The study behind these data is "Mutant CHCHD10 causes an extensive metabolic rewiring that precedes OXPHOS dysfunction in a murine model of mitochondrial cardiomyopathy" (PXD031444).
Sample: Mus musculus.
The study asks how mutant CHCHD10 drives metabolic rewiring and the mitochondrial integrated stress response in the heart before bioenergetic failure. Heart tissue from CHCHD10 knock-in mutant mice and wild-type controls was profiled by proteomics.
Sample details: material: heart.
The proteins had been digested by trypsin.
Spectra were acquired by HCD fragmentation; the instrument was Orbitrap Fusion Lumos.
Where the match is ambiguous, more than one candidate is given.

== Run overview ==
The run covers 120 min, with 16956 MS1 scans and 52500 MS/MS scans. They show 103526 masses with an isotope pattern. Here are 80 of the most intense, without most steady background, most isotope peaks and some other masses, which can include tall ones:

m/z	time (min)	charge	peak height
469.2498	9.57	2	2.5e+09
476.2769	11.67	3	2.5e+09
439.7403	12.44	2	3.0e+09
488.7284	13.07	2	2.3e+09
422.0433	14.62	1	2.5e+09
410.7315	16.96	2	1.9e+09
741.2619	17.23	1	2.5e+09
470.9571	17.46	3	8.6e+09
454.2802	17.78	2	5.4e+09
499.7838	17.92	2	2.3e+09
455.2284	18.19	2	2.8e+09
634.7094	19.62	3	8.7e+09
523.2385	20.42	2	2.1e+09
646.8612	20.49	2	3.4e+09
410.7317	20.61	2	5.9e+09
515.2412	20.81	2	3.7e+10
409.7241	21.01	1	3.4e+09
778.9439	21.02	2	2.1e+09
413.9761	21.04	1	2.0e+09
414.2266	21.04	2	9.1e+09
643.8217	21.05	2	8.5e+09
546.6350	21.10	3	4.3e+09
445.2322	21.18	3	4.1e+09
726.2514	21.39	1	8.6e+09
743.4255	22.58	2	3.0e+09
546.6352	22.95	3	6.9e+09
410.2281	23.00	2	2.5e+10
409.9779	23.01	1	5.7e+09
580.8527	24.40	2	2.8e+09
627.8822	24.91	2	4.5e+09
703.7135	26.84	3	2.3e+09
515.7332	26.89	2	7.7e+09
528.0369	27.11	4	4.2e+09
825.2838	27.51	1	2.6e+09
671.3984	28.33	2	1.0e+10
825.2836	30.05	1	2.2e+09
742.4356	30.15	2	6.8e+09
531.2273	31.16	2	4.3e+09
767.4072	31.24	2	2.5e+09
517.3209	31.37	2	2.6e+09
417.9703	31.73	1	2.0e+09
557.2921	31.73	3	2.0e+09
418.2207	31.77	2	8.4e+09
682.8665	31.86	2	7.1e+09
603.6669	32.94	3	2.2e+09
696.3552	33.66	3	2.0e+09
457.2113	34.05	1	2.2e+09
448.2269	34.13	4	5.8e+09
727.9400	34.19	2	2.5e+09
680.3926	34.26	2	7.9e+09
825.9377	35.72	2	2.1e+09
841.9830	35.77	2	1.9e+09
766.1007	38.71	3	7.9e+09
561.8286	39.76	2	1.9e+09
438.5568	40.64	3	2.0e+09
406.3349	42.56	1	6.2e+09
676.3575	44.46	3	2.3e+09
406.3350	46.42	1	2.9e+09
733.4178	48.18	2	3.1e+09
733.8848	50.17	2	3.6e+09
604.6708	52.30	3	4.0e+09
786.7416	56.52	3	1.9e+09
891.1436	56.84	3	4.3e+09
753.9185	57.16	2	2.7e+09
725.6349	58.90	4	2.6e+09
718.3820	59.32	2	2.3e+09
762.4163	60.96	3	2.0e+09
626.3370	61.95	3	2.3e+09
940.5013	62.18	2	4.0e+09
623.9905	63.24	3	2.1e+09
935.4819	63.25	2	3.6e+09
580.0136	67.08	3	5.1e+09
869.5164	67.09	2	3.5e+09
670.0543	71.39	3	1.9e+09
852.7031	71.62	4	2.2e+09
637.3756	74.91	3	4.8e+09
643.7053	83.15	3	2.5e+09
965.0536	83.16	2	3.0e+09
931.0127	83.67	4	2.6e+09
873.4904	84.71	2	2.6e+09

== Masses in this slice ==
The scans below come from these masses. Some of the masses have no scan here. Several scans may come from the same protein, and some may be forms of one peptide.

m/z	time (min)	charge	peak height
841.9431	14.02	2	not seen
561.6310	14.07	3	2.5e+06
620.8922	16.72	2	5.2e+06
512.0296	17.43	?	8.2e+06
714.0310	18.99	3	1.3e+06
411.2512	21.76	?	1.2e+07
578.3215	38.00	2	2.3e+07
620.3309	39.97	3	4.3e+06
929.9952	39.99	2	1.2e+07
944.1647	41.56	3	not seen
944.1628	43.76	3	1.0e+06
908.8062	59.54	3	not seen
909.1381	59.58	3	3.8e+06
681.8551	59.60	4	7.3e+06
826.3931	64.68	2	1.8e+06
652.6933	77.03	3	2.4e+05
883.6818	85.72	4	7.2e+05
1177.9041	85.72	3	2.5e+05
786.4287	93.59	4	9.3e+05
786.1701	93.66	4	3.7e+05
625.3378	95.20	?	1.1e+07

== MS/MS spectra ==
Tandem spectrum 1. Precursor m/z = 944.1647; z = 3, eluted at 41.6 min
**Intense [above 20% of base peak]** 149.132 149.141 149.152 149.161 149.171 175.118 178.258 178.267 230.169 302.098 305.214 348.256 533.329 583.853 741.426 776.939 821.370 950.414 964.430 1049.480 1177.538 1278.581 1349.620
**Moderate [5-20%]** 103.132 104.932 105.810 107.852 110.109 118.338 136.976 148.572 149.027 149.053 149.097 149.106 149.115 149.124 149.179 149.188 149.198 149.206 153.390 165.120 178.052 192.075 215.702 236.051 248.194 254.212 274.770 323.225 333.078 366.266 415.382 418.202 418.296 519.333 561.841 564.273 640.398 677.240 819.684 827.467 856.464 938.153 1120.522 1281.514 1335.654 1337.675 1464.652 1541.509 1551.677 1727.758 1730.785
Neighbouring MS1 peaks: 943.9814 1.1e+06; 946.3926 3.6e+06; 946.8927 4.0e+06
Candidates: {"(+304.21)-K(+304.21)AEGATLSN(+0.98)ATGAVESTSQAGDR": "confident, 99%"}
Protein: Protein kinase C and casein kinase substrate in neurons protein 1 (Pacsin1, Q61644)
Fragment ions: 175.12 y1+ | 305.21 whole tag | 418.20 y4+ | 533.33 b5++ | 583.85 b6++ | 640.40 b7++ | 741.43 b9++ | 776.94 b10++ | 821.37 y8+ | 827.47 b11++ | 938.15 parent-H2O+++ | 950.41 y9+ | 1049.48 y10+ | 1120.52 y11+ | 1177.54 y12+ | 1278.58 y13+ | 1349.62 y14+ | 1464.65 y15+ | 1551.68 y16+

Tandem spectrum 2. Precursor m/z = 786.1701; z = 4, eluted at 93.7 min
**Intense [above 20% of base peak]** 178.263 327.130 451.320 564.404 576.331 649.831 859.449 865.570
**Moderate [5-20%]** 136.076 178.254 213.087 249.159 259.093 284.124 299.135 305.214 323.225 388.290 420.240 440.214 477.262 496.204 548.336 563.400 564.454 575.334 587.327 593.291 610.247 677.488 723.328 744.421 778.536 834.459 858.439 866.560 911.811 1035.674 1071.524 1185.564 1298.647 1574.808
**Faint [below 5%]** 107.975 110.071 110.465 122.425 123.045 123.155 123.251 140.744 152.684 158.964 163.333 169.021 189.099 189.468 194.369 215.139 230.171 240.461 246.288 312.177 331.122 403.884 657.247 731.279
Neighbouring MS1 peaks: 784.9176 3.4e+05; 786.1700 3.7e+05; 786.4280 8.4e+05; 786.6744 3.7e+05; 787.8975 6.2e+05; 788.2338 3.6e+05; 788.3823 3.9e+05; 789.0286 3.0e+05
Candidates: {"(+304.21)-DGVPADPDNIYLTTGASDGISTILK(+304.21)": "fairly confident, 90%"}
Protein: Alanine aminotransferase 2 (Gpt2, Q8BGT5)
Fragment ions: 136.08 Imm-Y | 213.09 internal DP | 215.14 internal LT | 284.12 internal PAD | 305.21 whole tag | 327.13 internal PDN | 331.12 internal GASD | 420.24 b1+ | 440.21 internal PDNI | 451.32 y1+ | 477.26 b2+ | 496.20 internal PADPD | 548.34 a3+ | 564.40 y2+ | 576.33 b3+ | 610.25 internal PADPDN | 677.49 y3+ | 744.42 b5+ | 778.54 y4+ | 859.45 b6+ | 865.57 y5+ | 1035.67 y7+ | 1071.52 b8+ | 1185.56 b9+ | 1298.65 b10+ | 1574.81 b12+

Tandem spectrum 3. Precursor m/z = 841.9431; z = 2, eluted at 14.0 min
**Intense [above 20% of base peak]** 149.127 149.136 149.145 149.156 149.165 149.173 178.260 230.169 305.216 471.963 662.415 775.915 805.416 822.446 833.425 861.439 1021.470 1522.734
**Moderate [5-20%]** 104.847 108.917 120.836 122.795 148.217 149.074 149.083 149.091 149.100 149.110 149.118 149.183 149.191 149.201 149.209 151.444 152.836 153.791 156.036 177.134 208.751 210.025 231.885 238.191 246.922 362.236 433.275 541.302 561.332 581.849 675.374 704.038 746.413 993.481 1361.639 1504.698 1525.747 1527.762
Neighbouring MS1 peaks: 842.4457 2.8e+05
Candidates: {"(+304.21)-GAQNADC(+57.02)PK(+304.21)N": "confident, 99%"}
Protein: Isoaspartyl peptidase/L-asparaginase (Asrgl1, Q8C0M9)
Fragment ions: 305.22 whole tag | 362.24 b1+ | 433.28 b2+ | 561.33 b3+ | 662.42 y3+ | 675.37 b4+ | 746.41 b5+ | 775.92 b9++ | 805.42 y4-NH3+ | 822.45 y4+ | 833.43 parent-NH3++ | 861.44 b6+ | 993.48 a7+ | 1021.47 b7+

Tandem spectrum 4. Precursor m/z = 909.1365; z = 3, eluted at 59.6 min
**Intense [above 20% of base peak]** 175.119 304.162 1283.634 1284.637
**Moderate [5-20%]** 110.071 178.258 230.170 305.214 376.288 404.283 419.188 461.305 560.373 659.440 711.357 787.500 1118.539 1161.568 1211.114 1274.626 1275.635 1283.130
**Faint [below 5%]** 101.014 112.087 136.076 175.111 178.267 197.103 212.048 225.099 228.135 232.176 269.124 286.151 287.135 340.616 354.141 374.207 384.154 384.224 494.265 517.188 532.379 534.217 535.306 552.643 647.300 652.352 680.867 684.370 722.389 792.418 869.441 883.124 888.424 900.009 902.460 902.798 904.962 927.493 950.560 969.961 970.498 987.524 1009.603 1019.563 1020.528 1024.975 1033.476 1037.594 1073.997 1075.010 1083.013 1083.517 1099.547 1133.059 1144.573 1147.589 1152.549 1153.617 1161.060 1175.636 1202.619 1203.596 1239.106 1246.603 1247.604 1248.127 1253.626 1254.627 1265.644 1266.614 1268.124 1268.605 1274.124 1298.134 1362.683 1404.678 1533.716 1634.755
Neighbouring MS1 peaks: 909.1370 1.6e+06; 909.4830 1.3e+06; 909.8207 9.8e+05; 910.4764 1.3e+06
Candidates: {"(+304.21)-VGVVQYSHEGTFEAIRLDDER selected as M+1": "confident, 99%"}
Protein: Collagen alpha-2(VI) chain (Col6a2, Q02788)
Fragment ions: 110.07 Imm-H | 112.09 Imm-R-NH3 | 136.08 Imm-Y | 175.12 y1+ | 197.10 internal SH-CO | 225.10 internal SH | 228.14 internal VQ | 286.15 y2-H2O+ | 287.14 y2-NH3+ | 304.16 y2+ | 305.21 whole tag | 354.14 internal SHE | 376.29 a1+ | 384.22 internal GVVQ | 404.28 b1+ | 419.19 y3+ | 461.31 b2+ | 494.27 y8++ | 517.19 y4-NH3+ | 532.38 a3+ | 534.22 y4+ | 560.37 b3+ | 647.30 y5+ | 652.35 b9++ | 659.44 b4+ | 680.87 b10++ | 711.36 y12++ | 787.50 b5+ | 869.44 b13++ | 902.80 parent-H2O+++ | 904.96 b14++ | 950.56 b6+ | 970.50 y8-NH3+ | 987.52 y8+ | 1009.60 a7+ | 1024.98 y17-NH3++ | 1033.48 y17++ | 1037.59 b7+ | 1083.01 y18++ | 1083.52 y18++ iso1 | 1099.55 y9-NH3+ | 1152.55 y20-NH3++ | 1153.62 b18++ | 1161.06 y20++ | 1161.57 y20++ iso1 | 1202.62 b19-NH3++ | 1211.11 b19++ | 1246.60 y10-NH3+ | 1247.60 y10-NH3+ iso1 | 1275.64 b20++ | 1404.68 y12-NH3+ | 1533.72 y13-NH3+

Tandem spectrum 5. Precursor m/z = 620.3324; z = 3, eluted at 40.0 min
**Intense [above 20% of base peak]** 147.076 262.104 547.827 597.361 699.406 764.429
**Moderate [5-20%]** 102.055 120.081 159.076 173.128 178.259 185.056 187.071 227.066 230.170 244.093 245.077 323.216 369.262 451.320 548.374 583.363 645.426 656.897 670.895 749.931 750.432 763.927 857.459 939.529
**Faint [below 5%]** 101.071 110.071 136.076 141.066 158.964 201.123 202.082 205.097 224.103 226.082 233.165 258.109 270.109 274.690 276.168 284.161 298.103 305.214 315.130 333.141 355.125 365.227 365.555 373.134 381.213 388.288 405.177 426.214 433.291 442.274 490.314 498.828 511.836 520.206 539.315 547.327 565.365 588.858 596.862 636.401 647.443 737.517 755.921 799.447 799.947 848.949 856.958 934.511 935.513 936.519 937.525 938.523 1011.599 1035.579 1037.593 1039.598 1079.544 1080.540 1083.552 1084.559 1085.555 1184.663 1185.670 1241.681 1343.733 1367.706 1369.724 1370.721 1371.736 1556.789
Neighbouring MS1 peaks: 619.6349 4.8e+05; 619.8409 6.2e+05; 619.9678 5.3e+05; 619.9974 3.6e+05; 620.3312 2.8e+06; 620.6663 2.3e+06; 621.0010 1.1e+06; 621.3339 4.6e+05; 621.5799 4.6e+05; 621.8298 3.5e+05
Candidates: {"(+304.21)-K(+304.21)QNDVFGEADQ": "confident, 99%"}
Protein: Rab GDP dissociation inhibitor alpha (Gdi1, P50396)
Fragment ions: 101.07 Imm-Q | 102.06 Imm-E | 120.08 Imm-F | 147.08 y1+ | 159.08 internal GE-CO | 187.07 internal GE | 205.10 internal FG | 244.09 y2-H2O+ | 245.08 y2-NH3+ | 258.11 internal GEA | 262.10 y2+ | 305.21 whole tag | 315.13 y3-H2O+ | 333.14 y3+ | 369.26 b1++ | 373.13 internal GEAD | 405.18 internal FGEA | 433.29 b2++ | 490.31 b3++ | 539.32 b4-NH3++ | 547.83 b4++ | 597.36 b5++ | 670.90 b6++ | 699.41 b7++ | 737.52 b1+ | 763.93 b8++ | 764.43 b8++ iso1 | 799.45 b9++ | 799.95 b9++ iso1 | 856.96 b10++ | 857.46 b10++ iso1

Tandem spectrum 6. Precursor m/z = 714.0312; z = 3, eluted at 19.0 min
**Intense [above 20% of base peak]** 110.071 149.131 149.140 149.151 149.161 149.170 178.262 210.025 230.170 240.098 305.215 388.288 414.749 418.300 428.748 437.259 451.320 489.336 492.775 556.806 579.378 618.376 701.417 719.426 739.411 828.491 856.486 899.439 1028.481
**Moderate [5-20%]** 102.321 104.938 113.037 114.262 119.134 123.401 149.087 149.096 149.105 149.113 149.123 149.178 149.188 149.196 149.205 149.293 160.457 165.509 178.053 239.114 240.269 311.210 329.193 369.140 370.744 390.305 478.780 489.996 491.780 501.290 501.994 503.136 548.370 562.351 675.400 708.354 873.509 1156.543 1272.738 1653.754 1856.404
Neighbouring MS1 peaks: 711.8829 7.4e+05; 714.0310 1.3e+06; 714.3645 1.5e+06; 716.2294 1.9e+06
Candidates: {"(+304.21)-LAETHQQEC(+57.02)C(+57.02)QK(+304.21)": "confident, 99%"}
Protein: Sorting nexin-5 (Snx5, Q9D8U8)
Fragment ions: 110.07 Imm-H | 239.11 internal TH | 305.22 whole tag | 390.31 a1+ | 418.30 b1+ | 428.75 b5++ | 451.32 y1+ | 489.34 b2+ | 492.78 b6++ | 556.81 b7++ | 562.35 y2-NH3+ | 579.38 y2+ | 618.38 b3+ | 701.42 b4-H2O+ | 708.35 parent-NH3+++ | 719.43 b4+ | 739.41 y3+ | 828.49 a5+ | 856.49 b5+ | 899.44 y4+ | 1028.48 y5+ | 1156.54 y6+

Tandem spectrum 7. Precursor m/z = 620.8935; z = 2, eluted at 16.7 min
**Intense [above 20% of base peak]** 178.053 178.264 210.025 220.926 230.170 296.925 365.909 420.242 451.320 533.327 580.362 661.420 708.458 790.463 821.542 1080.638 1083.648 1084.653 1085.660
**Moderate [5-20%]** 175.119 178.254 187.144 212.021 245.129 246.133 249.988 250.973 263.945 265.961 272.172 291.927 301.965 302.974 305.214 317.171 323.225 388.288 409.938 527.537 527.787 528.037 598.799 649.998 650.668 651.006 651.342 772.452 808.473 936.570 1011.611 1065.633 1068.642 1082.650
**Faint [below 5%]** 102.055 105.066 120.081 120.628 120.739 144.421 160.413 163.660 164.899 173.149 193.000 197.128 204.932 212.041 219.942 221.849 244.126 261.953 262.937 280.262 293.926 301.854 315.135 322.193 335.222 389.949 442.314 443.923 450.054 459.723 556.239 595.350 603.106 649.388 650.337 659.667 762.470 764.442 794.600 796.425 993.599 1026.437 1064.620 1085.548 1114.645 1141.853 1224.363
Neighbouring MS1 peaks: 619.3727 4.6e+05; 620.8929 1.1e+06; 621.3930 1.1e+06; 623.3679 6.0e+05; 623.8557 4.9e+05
Candidates: not identified

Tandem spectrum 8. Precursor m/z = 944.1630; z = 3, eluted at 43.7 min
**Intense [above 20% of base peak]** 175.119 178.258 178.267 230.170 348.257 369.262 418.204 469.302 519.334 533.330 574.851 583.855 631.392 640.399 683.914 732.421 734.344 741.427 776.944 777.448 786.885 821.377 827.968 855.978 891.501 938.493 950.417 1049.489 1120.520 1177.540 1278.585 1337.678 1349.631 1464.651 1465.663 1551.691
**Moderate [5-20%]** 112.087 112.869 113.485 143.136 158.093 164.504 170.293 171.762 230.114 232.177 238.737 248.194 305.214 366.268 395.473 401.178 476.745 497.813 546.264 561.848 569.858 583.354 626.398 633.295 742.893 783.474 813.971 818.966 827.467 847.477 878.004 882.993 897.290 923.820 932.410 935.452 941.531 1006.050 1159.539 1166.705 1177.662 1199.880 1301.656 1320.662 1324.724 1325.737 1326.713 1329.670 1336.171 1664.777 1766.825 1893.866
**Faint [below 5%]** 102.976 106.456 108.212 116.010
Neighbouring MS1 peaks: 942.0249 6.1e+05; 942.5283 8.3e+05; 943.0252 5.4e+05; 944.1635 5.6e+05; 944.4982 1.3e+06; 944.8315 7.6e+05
Same precursor as scan 1, but 2 min later. Recurring here: that scan's y9+, y10+, y11+, y12+, y13+, y14+, y15+ and y16+.
Candidates: {"(+304.21)-K(+304.21)AEGATLSN(+0.98)ATGAVESTSQAGDR": "confident, 99%"}
Protein: Protein kinase C and casein kinase substrate in neurons protein 1 (Pacsin1, Q61644)
Fragment ions: 112.09 Imm-R-NH3 | 158.09 y1-NH3+ | 175.12 y1+ | 230.11 internal GAT | 305.21 whole tag | 369.26 b1++ | 401.18 y4-NH3+ | 418.20 y4+ | 469.30 b3++ | 497.81 b4++ | 533.33 b5++ | 546.26 y5+ | 574.85 b6-H2O++ | 583.86 b6++ | 631.39 b7-H2O++ | 633.30 y6+ | 640.40 b7++ | 683.91 b8++ | 732.42 b9-H2O++ | 734.34 y7+ | 741.43 b9++ | 776.94 b10++ | 777.45 b10++ iso1 | 818.97 b11-NH3++ | 821.38 y8+ | 827.47 b11++ | 827.97 b11++ iso1 | 847.48 b12-NH3++ | 855.98 b12++ | 882.99 b13-NH3++ | 891.50 b13++ | 932.41 y9-H2O+ | 938.49 parent-NH3+++ | 950.42 y9+ | 1049.49 y10+ | 1120.52 y11+ | 1159.54 y12-H2O+ | 1166.71 b6+ | 1177.54 y12+ | 1278.59 y13+ | 1349.63 y14+ | 1464.65 y15+ | 1465.66 y15+ iso1 | 1551.69 y16+ | 1664.78 y17+ | 1893.87 y20+

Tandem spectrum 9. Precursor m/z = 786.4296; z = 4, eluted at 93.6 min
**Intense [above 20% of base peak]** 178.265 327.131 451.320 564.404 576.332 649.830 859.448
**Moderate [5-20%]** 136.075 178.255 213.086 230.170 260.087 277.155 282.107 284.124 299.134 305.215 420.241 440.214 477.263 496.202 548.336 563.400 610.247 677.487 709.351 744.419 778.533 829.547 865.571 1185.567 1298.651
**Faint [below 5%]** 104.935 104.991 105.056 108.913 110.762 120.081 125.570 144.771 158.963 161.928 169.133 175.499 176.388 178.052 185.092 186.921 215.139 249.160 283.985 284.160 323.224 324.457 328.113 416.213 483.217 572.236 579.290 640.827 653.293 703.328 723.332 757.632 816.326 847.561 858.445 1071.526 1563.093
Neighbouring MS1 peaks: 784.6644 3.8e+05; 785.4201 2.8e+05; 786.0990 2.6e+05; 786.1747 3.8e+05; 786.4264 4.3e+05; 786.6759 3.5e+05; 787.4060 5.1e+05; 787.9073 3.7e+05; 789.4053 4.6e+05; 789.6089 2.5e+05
Candidates: {"(+304.21)-DGVPADPDNIYLTTGASDGISTILK(+304.21) selected as M+1": "confident, 99%"}
Protein: Alanine aminotransferase 2 (Gpt2, Q8BGT5)
Fragment ions: 136.08 Imm-Y | 185.09 internal DP-CO | 213.09 internal DP | 215.14 internal LT | 249.16 internal IY-CO | 260.09 internal SDG | 277.16 internal IY | 284.12 internal PAD | 305.22 whole tag | 327.13 internal PDN | 328.11 internal DPD | 420.24 b1+ | 440.21 internal PDNI | 451.32 y1+ | 477.26 b2+ | 496.20 internal PADPD | 548.34 a3+ | 564.40 y2+ | 576.33 b3+ | 610.25 internal PADPDN | 677.49 y3+ | 744.42 b5+ | 778.53 y4+ | 847.56 y5-H2O+ | 859.45 b6+ | 865.57 y5+ | 1071.53 b8+ | 1185.57 b9+ | 1298.65 b10+

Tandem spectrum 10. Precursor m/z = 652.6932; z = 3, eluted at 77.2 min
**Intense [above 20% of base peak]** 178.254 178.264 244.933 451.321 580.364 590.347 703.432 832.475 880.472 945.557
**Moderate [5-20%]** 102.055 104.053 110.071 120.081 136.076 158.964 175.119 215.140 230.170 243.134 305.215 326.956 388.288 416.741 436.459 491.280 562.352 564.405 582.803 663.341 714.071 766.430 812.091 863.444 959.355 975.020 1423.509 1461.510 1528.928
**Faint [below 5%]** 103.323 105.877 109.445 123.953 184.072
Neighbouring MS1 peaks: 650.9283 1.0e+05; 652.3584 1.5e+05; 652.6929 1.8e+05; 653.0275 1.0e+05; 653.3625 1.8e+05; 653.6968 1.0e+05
Candidates: {"(+304.21)-EGVIELMNDAEK(+304.21)": "confident, 99%"}
Protein: Nesprin-1 (Syne1, Q6ZWR6)
Fragment ions: 102.06 Imm-E | 104.05 Imm-M | 215.14 internal IE-CO | 243.13 internal IE | 305.22 whole tag | 451.32 y1+ | 491.28 b2+ | 562.35 a3+ | 580.36 y2+ | 590.35 b3+ | 703.43 b4+ | 766.43 y4+ | 832.48 b5+ | 863.44 y5-NH3+ | 880.47 y5+ | 945.56 b6+

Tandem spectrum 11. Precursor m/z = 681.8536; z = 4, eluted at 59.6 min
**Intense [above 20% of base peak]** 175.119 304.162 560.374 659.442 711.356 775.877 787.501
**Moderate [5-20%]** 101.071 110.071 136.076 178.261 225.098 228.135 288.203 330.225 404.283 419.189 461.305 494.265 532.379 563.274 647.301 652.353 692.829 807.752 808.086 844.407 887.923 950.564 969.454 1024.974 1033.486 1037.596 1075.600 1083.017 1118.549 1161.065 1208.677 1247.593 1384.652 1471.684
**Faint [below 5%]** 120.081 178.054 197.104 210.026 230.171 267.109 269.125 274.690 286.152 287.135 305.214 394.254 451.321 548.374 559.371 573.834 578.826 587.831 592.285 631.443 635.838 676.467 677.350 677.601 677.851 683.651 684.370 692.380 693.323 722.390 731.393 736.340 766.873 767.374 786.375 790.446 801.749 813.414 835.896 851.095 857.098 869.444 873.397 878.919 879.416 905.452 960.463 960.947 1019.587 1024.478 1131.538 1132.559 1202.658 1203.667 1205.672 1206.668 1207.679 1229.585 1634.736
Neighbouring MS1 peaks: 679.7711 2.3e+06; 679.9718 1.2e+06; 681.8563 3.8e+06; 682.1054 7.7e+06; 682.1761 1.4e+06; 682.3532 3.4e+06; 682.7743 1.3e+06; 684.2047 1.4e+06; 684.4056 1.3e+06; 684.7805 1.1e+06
Candidates: {"(+304.21)-VGVVQYSHEGTFEAIRLDDER": "confident, 99%"}
Protein: Collagen alpha-2(VI) chain (Col6a2, Q02788)
Fragment ions: 101.07 Imm-Q | 110.07 Imm-H | 120.08 Imm-F | 136.08 Imm-Y | 175.12 y1+ | 197.10 internal SH-CO | 225.10 internal SH | 228.14 internal VQ | 267.11 internal HE | 286.15 y2-H2O+ | 287.14 y2-NH3+ | 304.16 y2+ | 305.21 whole tag | 404.28 b1+ | 419.19 y3+ | 461.31 b2+ | 494.27 y8++ | 532.38 a3+ | 560.37 b3+ | 563.27 y14+++ | 578.83 b8-H2O++ | 587.83 b8++ | 592.29 y15+++ | 631.44 a4+ | 647.30 y5+ | 652.35 b9++ | 659.44 b4+ | 677.35 parent-H2O++++ | 677.60 parent-NH3++++ | 677.85 parent-NH3++++ iso1 | 711.36 y12++ | 731.39 b11++ | 766.87 y13-H2O++ | 767.37 y13-H2O++ iso1 | 775.88 y13++ | 786.38 y6-NH3+ | 787.50 b5+ | 807.75 b19+++ | 808.09 b19+++ iso1 | 835.90 y14-NH3++ | 844.41 y14++ | 869.44 b13++ | 878.92 y15-H2O++ | 879.42 y15-NH3++ | 887.92 y15++ | 950.56 b6+ | 960.95 y16-NH3++ | 969.45 y16++ | 1019.59 b7-H2O+ | 1024.48 y17-H2O++ | 1024.97 y17-NH3++ | 1033.49 y17++ | 1037.60 b7+ | 1083.02 y18++ | 1132.56 y19++ | 1161.07 y20++

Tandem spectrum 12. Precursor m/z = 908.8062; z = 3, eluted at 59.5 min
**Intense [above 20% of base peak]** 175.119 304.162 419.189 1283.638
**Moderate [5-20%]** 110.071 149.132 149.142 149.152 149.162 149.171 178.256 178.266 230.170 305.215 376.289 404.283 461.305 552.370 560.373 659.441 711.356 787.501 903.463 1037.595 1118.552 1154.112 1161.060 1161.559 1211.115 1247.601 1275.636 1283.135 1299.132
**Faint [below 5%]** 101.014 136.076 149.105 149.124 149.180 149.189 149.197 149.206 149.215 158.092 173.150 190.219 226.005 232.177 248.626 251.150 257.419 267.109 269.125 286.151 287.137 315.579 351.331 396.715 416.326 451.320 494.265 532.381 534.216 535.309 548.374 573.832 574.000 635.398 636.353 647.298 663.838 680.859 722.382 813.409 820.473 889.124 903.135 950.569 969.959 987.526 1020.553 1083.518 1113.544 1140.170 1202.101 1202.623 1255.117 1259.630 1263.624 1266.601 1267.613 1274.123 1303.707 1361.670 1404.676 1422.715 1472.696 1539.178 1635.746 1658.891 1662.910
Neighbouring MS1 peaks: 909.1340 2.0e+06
The same neutral mass as scan 11, at another charge and at about the same time. Recurring here: that scan's b7+, y1+, y2+, y3+, y5+, y8++, y12++ and y20++.
Candidates: {"(+304.21)-VGVVQYSHEGTFEAIRLDDER": "confident, 99%"}
Protein: Collagen alpha-2(VI) chain (Col6a2, Q02788)
Fragment ions: 110.07 Imm-H | 136.08 Imm-Y | 158.09 y1-NH3+ | 175.12 y1+ | 267.11 internal HE | 286.15 y2-H2O+ | 287.14 y2-NH3+ | 304.16 y2+ | 305.22 whole tag | 376.29 a1+ | 404.28 b1+ | 419.19 y3+ | 461.31 b2+ | 494.27 y8++ | 532.38 a3+ | 534.22 y4+ | 560.37 b3+ | 647.30 y5+ | 659.44 b4+ | 680.86 b10++ | 711.36 y12++ | 722.38 b11-H2O++ | 787.50 b5+ | 903.14 parent-NH3+++ | 903.46 parent-NH3+++ iso1 | 950.57 b6+ | 987.53 y8+ | 1037.60 b7+ | 1161.06 y20++ | 1161.56 y20++ iso1 | 1211.12 b19++ | 1263.62 y10+ | 1275.64 b20++ | 1303.71 b9+ | 1404.68 y12-NH3+

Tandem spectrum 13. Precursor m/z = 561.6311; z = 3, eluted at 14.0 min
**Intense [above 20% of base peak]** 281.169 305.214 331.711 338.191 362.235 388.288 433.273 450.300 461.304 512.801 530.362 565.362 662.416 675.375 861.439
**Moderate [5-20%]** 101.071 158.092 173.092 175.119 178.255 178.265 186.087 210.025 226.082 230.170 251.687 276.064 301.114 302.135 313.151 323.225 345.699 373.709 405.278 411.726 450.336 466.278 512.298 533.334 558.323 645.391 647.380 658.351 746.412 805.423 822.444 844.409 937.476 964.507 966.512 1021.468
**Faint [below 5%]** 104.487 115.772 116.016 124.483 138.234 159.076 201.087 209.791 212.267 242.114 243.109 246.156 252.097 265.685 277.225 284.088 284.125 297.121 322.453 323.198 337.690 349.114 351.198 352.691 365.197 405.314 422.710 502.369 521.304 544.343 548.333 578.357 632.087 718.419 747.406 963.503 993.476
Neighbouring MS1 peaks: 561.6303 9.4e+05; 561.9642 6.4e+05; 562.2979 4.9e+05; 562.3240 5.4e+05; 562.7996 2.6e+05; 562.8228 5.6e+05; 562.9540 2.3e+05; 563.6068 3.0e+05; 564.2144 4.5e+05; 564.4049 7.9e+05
The same neutral mass as scan 3, in a different charge state and at about the same time. The peaks in common include scan 3's b1+, b2+, b4+, b5+, b6+, b7+, y3+ and y4+.
Candidates: {"(+304.21)-GAQNADC(+57.02)PK(+304.21)N": "confident, 99%"}
Protein: Isoaspartyl peptidase/L-asparaginase (Asrgl1, Q8C0M9)
Fragment ions: 101.07 Imm-Q | 158.09 internal NA-CO | 186.09 internal NA | 243.11 internal QN | 276.06 internal DC(+57.02) | 301.11 internal NAD | 305.21 whole tag | 323.20 y3-NH3++ | 331.71 y3++ | 362.24 b1+ | 405.28 a2+ | 411.73 y4++ | 433.27 b2+ | 502.37 internal PK(+304.21)-CO | 530.36 internal PK(+304.21) | 533.33 a3+ | 548.33 y2-NH3+ | 565.36 y2+ | 645.39 y3-NH3+ | 647.38 a4+ | 658.35 b4-NH3+ | 662.42 y3+ | 675.38 b4+ | 718.42 a5+ | 746.41 b5+ | 805.42 y4-NH3+ | 822.44 y4+ | 844.41 b6-NH3+ | 861.44 b6+ | 937.48 y5+ | 993.48 a7+ | 1021.47 b7+

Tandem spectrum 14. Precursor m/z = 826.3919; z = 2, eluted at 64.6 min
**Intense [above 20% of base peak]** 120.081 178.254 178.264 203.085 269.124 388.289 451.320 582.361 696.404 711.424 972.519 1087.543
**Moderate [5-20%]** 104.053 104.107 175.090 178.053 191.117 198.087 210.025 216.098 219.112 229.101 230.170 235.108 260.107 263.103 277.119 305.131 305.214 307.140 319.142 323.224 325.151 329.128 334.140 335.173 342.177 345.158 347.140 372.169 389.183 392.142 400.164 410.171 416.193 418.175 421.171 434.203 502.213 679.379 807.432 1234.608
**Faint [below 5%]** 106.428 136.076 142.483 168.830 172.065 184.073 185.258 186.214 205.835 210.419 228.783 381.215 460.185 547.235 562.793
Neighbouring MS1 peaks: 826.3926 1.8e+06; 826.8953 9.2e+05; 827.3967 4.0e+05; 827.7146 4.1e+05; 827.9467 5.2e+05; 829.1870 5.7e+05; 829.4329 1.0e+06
Candidates: {"MAGSAFDFENMK(+304.21)": "confident, 99%"}
Protein: Rab GDP dissociation inhibitor alpha (Gdi1, P50396)
Fragment ions: 104.05 Imm-M | 120.08 Imm-F | 175.09 a2+ | 191.12 internal AF-CO | 198.09 internal AGS-H2O | 203.09 b2+ | 216.10 internal AGS | 219.11 internal AF | 235.11 internal FD-CO | 260.11 b3+ | 263.10 internal FD | 277.12 internal FE | 305.21 whole tag | 319.14 a4+ | 329.13 b4-H2O+ | 334.14 internal AFD | 347.14 b4+ | 400.16 b5-H2O+ | 410.17 internal FDF | 418.18 b5+ | 421.17 internal SAFD | 451.32 y1+ | 547.24 b6-H2O+ | 582.36 y2+ | 679.38 y3-NH3+ | 696.40 y3+ | 807.43 y4-H2O+ | 972.52 y5+ | 1087.54 y6+ | 1234.61 y7+

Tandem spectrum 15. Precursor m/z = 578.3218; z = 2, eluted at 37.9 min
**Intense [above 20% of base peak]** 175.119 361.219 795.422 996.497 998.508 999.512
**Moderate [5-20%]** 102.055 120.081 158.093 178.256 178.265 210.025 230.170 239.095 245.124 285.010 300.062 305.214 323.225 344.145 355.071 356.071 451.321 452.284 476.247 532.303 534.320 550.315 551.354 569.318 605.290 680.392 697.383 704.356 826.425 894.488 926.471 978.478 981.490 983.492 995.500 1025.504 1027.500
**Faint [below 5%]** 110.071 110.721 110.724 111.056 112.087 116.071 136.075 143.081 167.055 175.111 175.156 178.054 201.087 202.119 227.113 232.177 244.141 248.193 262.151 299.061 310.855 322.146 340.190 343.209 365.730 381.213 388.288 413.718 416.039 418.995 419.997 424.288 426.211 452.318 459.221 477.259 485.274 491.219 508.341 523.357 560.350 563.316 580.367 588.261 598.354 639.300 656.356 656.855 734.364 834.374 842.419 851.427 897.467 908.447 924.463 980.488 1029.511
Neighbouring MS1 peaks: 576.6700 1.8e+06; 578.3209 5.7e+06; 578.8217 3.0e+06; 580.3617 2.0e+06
Candidates: {"(+304.21)-FVEDVSR": "confident, 99%"}
Protein: Collagen alpha-2(VI) chain (Col6a2, Q02788)
Fragment ions: 102.06 Imm-E | 112.09 Imm-R-NH3 | 120.08 Imm-F | 158.09 y1-NH3+ | 175.12 y1+ | 244.14 y2-H2O+ | 245.12 y2-NH3+ | 262.15 y2+ | 305.21 whole tag | 343.21 y3-H2O+ | 344.15 internal VED | 361.22 y3+ | 424.29 a1+ | 452.28 b1+ | 459.22 y4-NH3+ | 476.25 y4+ | 523.36 a2+ | 551.35 b2+ | 569.32 parent-H2O++ | 588.26 y5-NH3+ | 605.29 y5+ | 680.39 b3+ | 704.36 y6+ | 795.42 b4+ | 894.49 b5+

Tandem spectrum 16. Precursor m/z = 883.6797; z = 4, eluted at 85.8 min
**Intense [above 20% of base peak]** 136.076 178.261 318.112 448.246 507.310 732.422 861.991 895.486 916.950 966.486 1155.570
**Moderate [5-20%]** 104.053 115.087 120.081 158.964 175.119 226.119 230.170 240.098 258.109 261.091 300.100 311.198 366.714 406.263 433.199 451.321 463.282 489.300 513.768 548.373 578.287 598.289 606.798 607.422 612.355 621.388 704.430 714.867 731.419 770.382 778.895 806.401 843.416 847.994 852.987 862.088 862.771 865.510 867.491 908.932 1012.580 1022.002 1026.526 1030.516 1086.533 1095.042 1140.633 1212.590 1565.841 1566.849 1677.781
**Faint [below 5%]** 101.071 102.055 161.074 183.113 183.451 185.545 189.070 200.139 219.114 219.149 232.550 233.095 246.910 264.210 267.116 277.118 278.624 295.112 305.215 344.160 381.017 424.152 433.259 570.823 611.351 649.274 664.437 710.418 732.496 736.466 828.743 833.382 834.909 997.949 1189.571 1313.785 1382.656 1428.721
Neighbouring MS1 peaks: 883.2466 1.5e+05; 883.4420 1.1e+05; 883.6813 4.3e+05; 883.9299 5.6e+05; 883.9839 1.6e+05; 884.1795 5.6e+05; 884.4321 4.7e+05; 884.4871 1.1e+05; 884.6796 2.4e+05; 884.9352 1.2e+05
Candidates: {"(+304.21)-TTPQYMEGMEQVFEQC(+57.02)QQFEEK(+304.21)R": "confident, 99%"}
Protein: Protein kinase C and casein kinase substrate in neurons protein 1 (Pacsin1, Q61644)
Fragment ions: 101.07 Imm-Q | 102.06 Imm-E | 104.05 Imm-M | 120.08 Imm-F | 136.08 Imm-Y | 161.07 internal GM-CO | 175.12 y1+ | 189.07 internal GM | 226.12 internal PQ | 233.10 internal ME-CO | 240.10 internal EQ-H2O | 258.11 internal EQ | 261.09 internal ME | 267.12 internal YM-CO | 277.12 internal FE | 295.11 internal YM | 300.10 internal MEG-H2O | 305.22 whole tag | 318.11 internal MEG | 406.26 b1+ | 424.15 internal YME | 433.26 y4++ | 489.30 b2-H2O+ | 507.31 b2+ | 570.82 y6++ | 607.42 y2+ | 704.43 a4+ | 714.87 y8++ | 732.42 b4+ | 736.47 y3+ | 770.38 y9-NH3++ | 778.90 y9++ | 834.91 y10-NH3++ | 843.42 y10++ | 865.51 y4+ | 867.49 a5+ | 895.49 b5+ | 916.95 y11++ | 966.49 y12++ | 1012.58 y5+ | 1022.00 y13-NH3++ | 1026.53 b6+ | 1030.52 y13++ | 1086.53 y14-NH3++ | 1095.04 y14++ | 1140.63 y6+ | 1155.57 b7+ | 1212.59 b8+ | 1428.72 y8+

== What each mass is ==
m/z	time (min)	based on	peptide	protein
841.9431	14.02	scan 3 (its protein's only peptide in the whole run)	(+304.21)-GAQNADC(+57.02)PK(+304.21)N	Asrgl1 (rests on one peptide)
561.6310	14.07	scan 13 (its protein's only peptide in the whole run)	(+304.21)-GAQNADC(+57.02)PK(+304.21)N	Asrgl1 (rests on one peptide)
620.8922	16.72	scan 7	unlabelled	-
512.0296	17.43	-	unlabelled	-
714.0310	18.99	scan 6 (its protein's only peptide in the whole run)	(+304.21)-LAETHQQEC(+57.02)C(+57.02)QK(+304.21)	Snx5 (rests on one peptide)
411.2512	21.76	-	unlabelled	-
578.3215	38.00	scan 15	(+304.21)-FVEDVSR	Col6a2
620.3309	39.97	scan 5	(+304.21)-K(+304.21)QNDVFGEADQ	Gdi1
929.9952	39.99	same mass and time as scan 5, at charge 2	(+304.21)-K(+304.21)QNDVFGEADQ	Gdi1
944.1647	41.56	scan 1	(+304.21)-K(+304.21)AEGATLSN(+0.98)ATGAVESTSQAGDR	Pacsin1
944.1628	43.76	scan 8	(+304.21)-K(+304.21)AEGATLSN(+0.98)ATGAVESTSQAGDR	Pacsin1
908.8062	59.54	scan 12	(+304.21)-VGVVQYSHEGTFEAIRLDDER	Col6a2
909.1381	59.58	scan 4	(+304.21)-VGVVQYSHEGTFEAIRLDDER selected as M+1	Col6a2
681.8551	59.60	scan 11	(+304.21)-VGVVQYSHEGTFEAIRLDDER	Col6a2
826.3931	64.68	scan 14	MAGSAFDFENMK(+304.21)	Gdi1
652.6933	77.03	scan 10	(+304.21)-EGVIELMNDAEK(+304.21)	Syne1
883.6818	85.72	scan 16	(+304.21)-TTPQYMEGMEQVFEQC(+57.02)QQFEEK(+304.21)R	Pacsin1
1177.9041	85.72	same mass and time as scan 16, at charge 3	(+304.21)-TTPQYMEGMEQVFEQC(+57.02)QQFEEK(+304.21)R	Pacsin1
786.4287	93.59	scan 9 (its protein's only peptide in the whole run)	(+304.21)-DGVPADPDNIYLTTGASDGISTILK(+304.21) selected as M+1	Gpt2 (rests on one peptide)
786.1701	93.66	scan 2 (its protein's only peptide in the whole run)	(+304.21)-DGVPADPDNIYLTTGASDGISTILK(+304.21)	Gpt2 (rests on one peptide)
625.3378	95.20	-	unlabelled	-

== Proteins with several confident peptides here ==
- Scans 1, 8 and 16: 2 peptides of Protein kinase C and casein kinase substrate in neurons protein 1 (Pacsin1, Q61644). These scans cover residues 216-238 and 319-341 of its 441 residues.
- Scans 4, 11, 12 and 15: 2 peptides of Collagen alpha-2(VI) chain (Col6a2, Q02788). These scans cover residues 675-695 and 870-876 of its 1034 residues.
- Scans 5 and 14: 2 peptides of Rab GDP dissociation inhibitor alpha (Gdi1, P50396). These scans cover residues 424-435 and 437-447 of its 447 residues.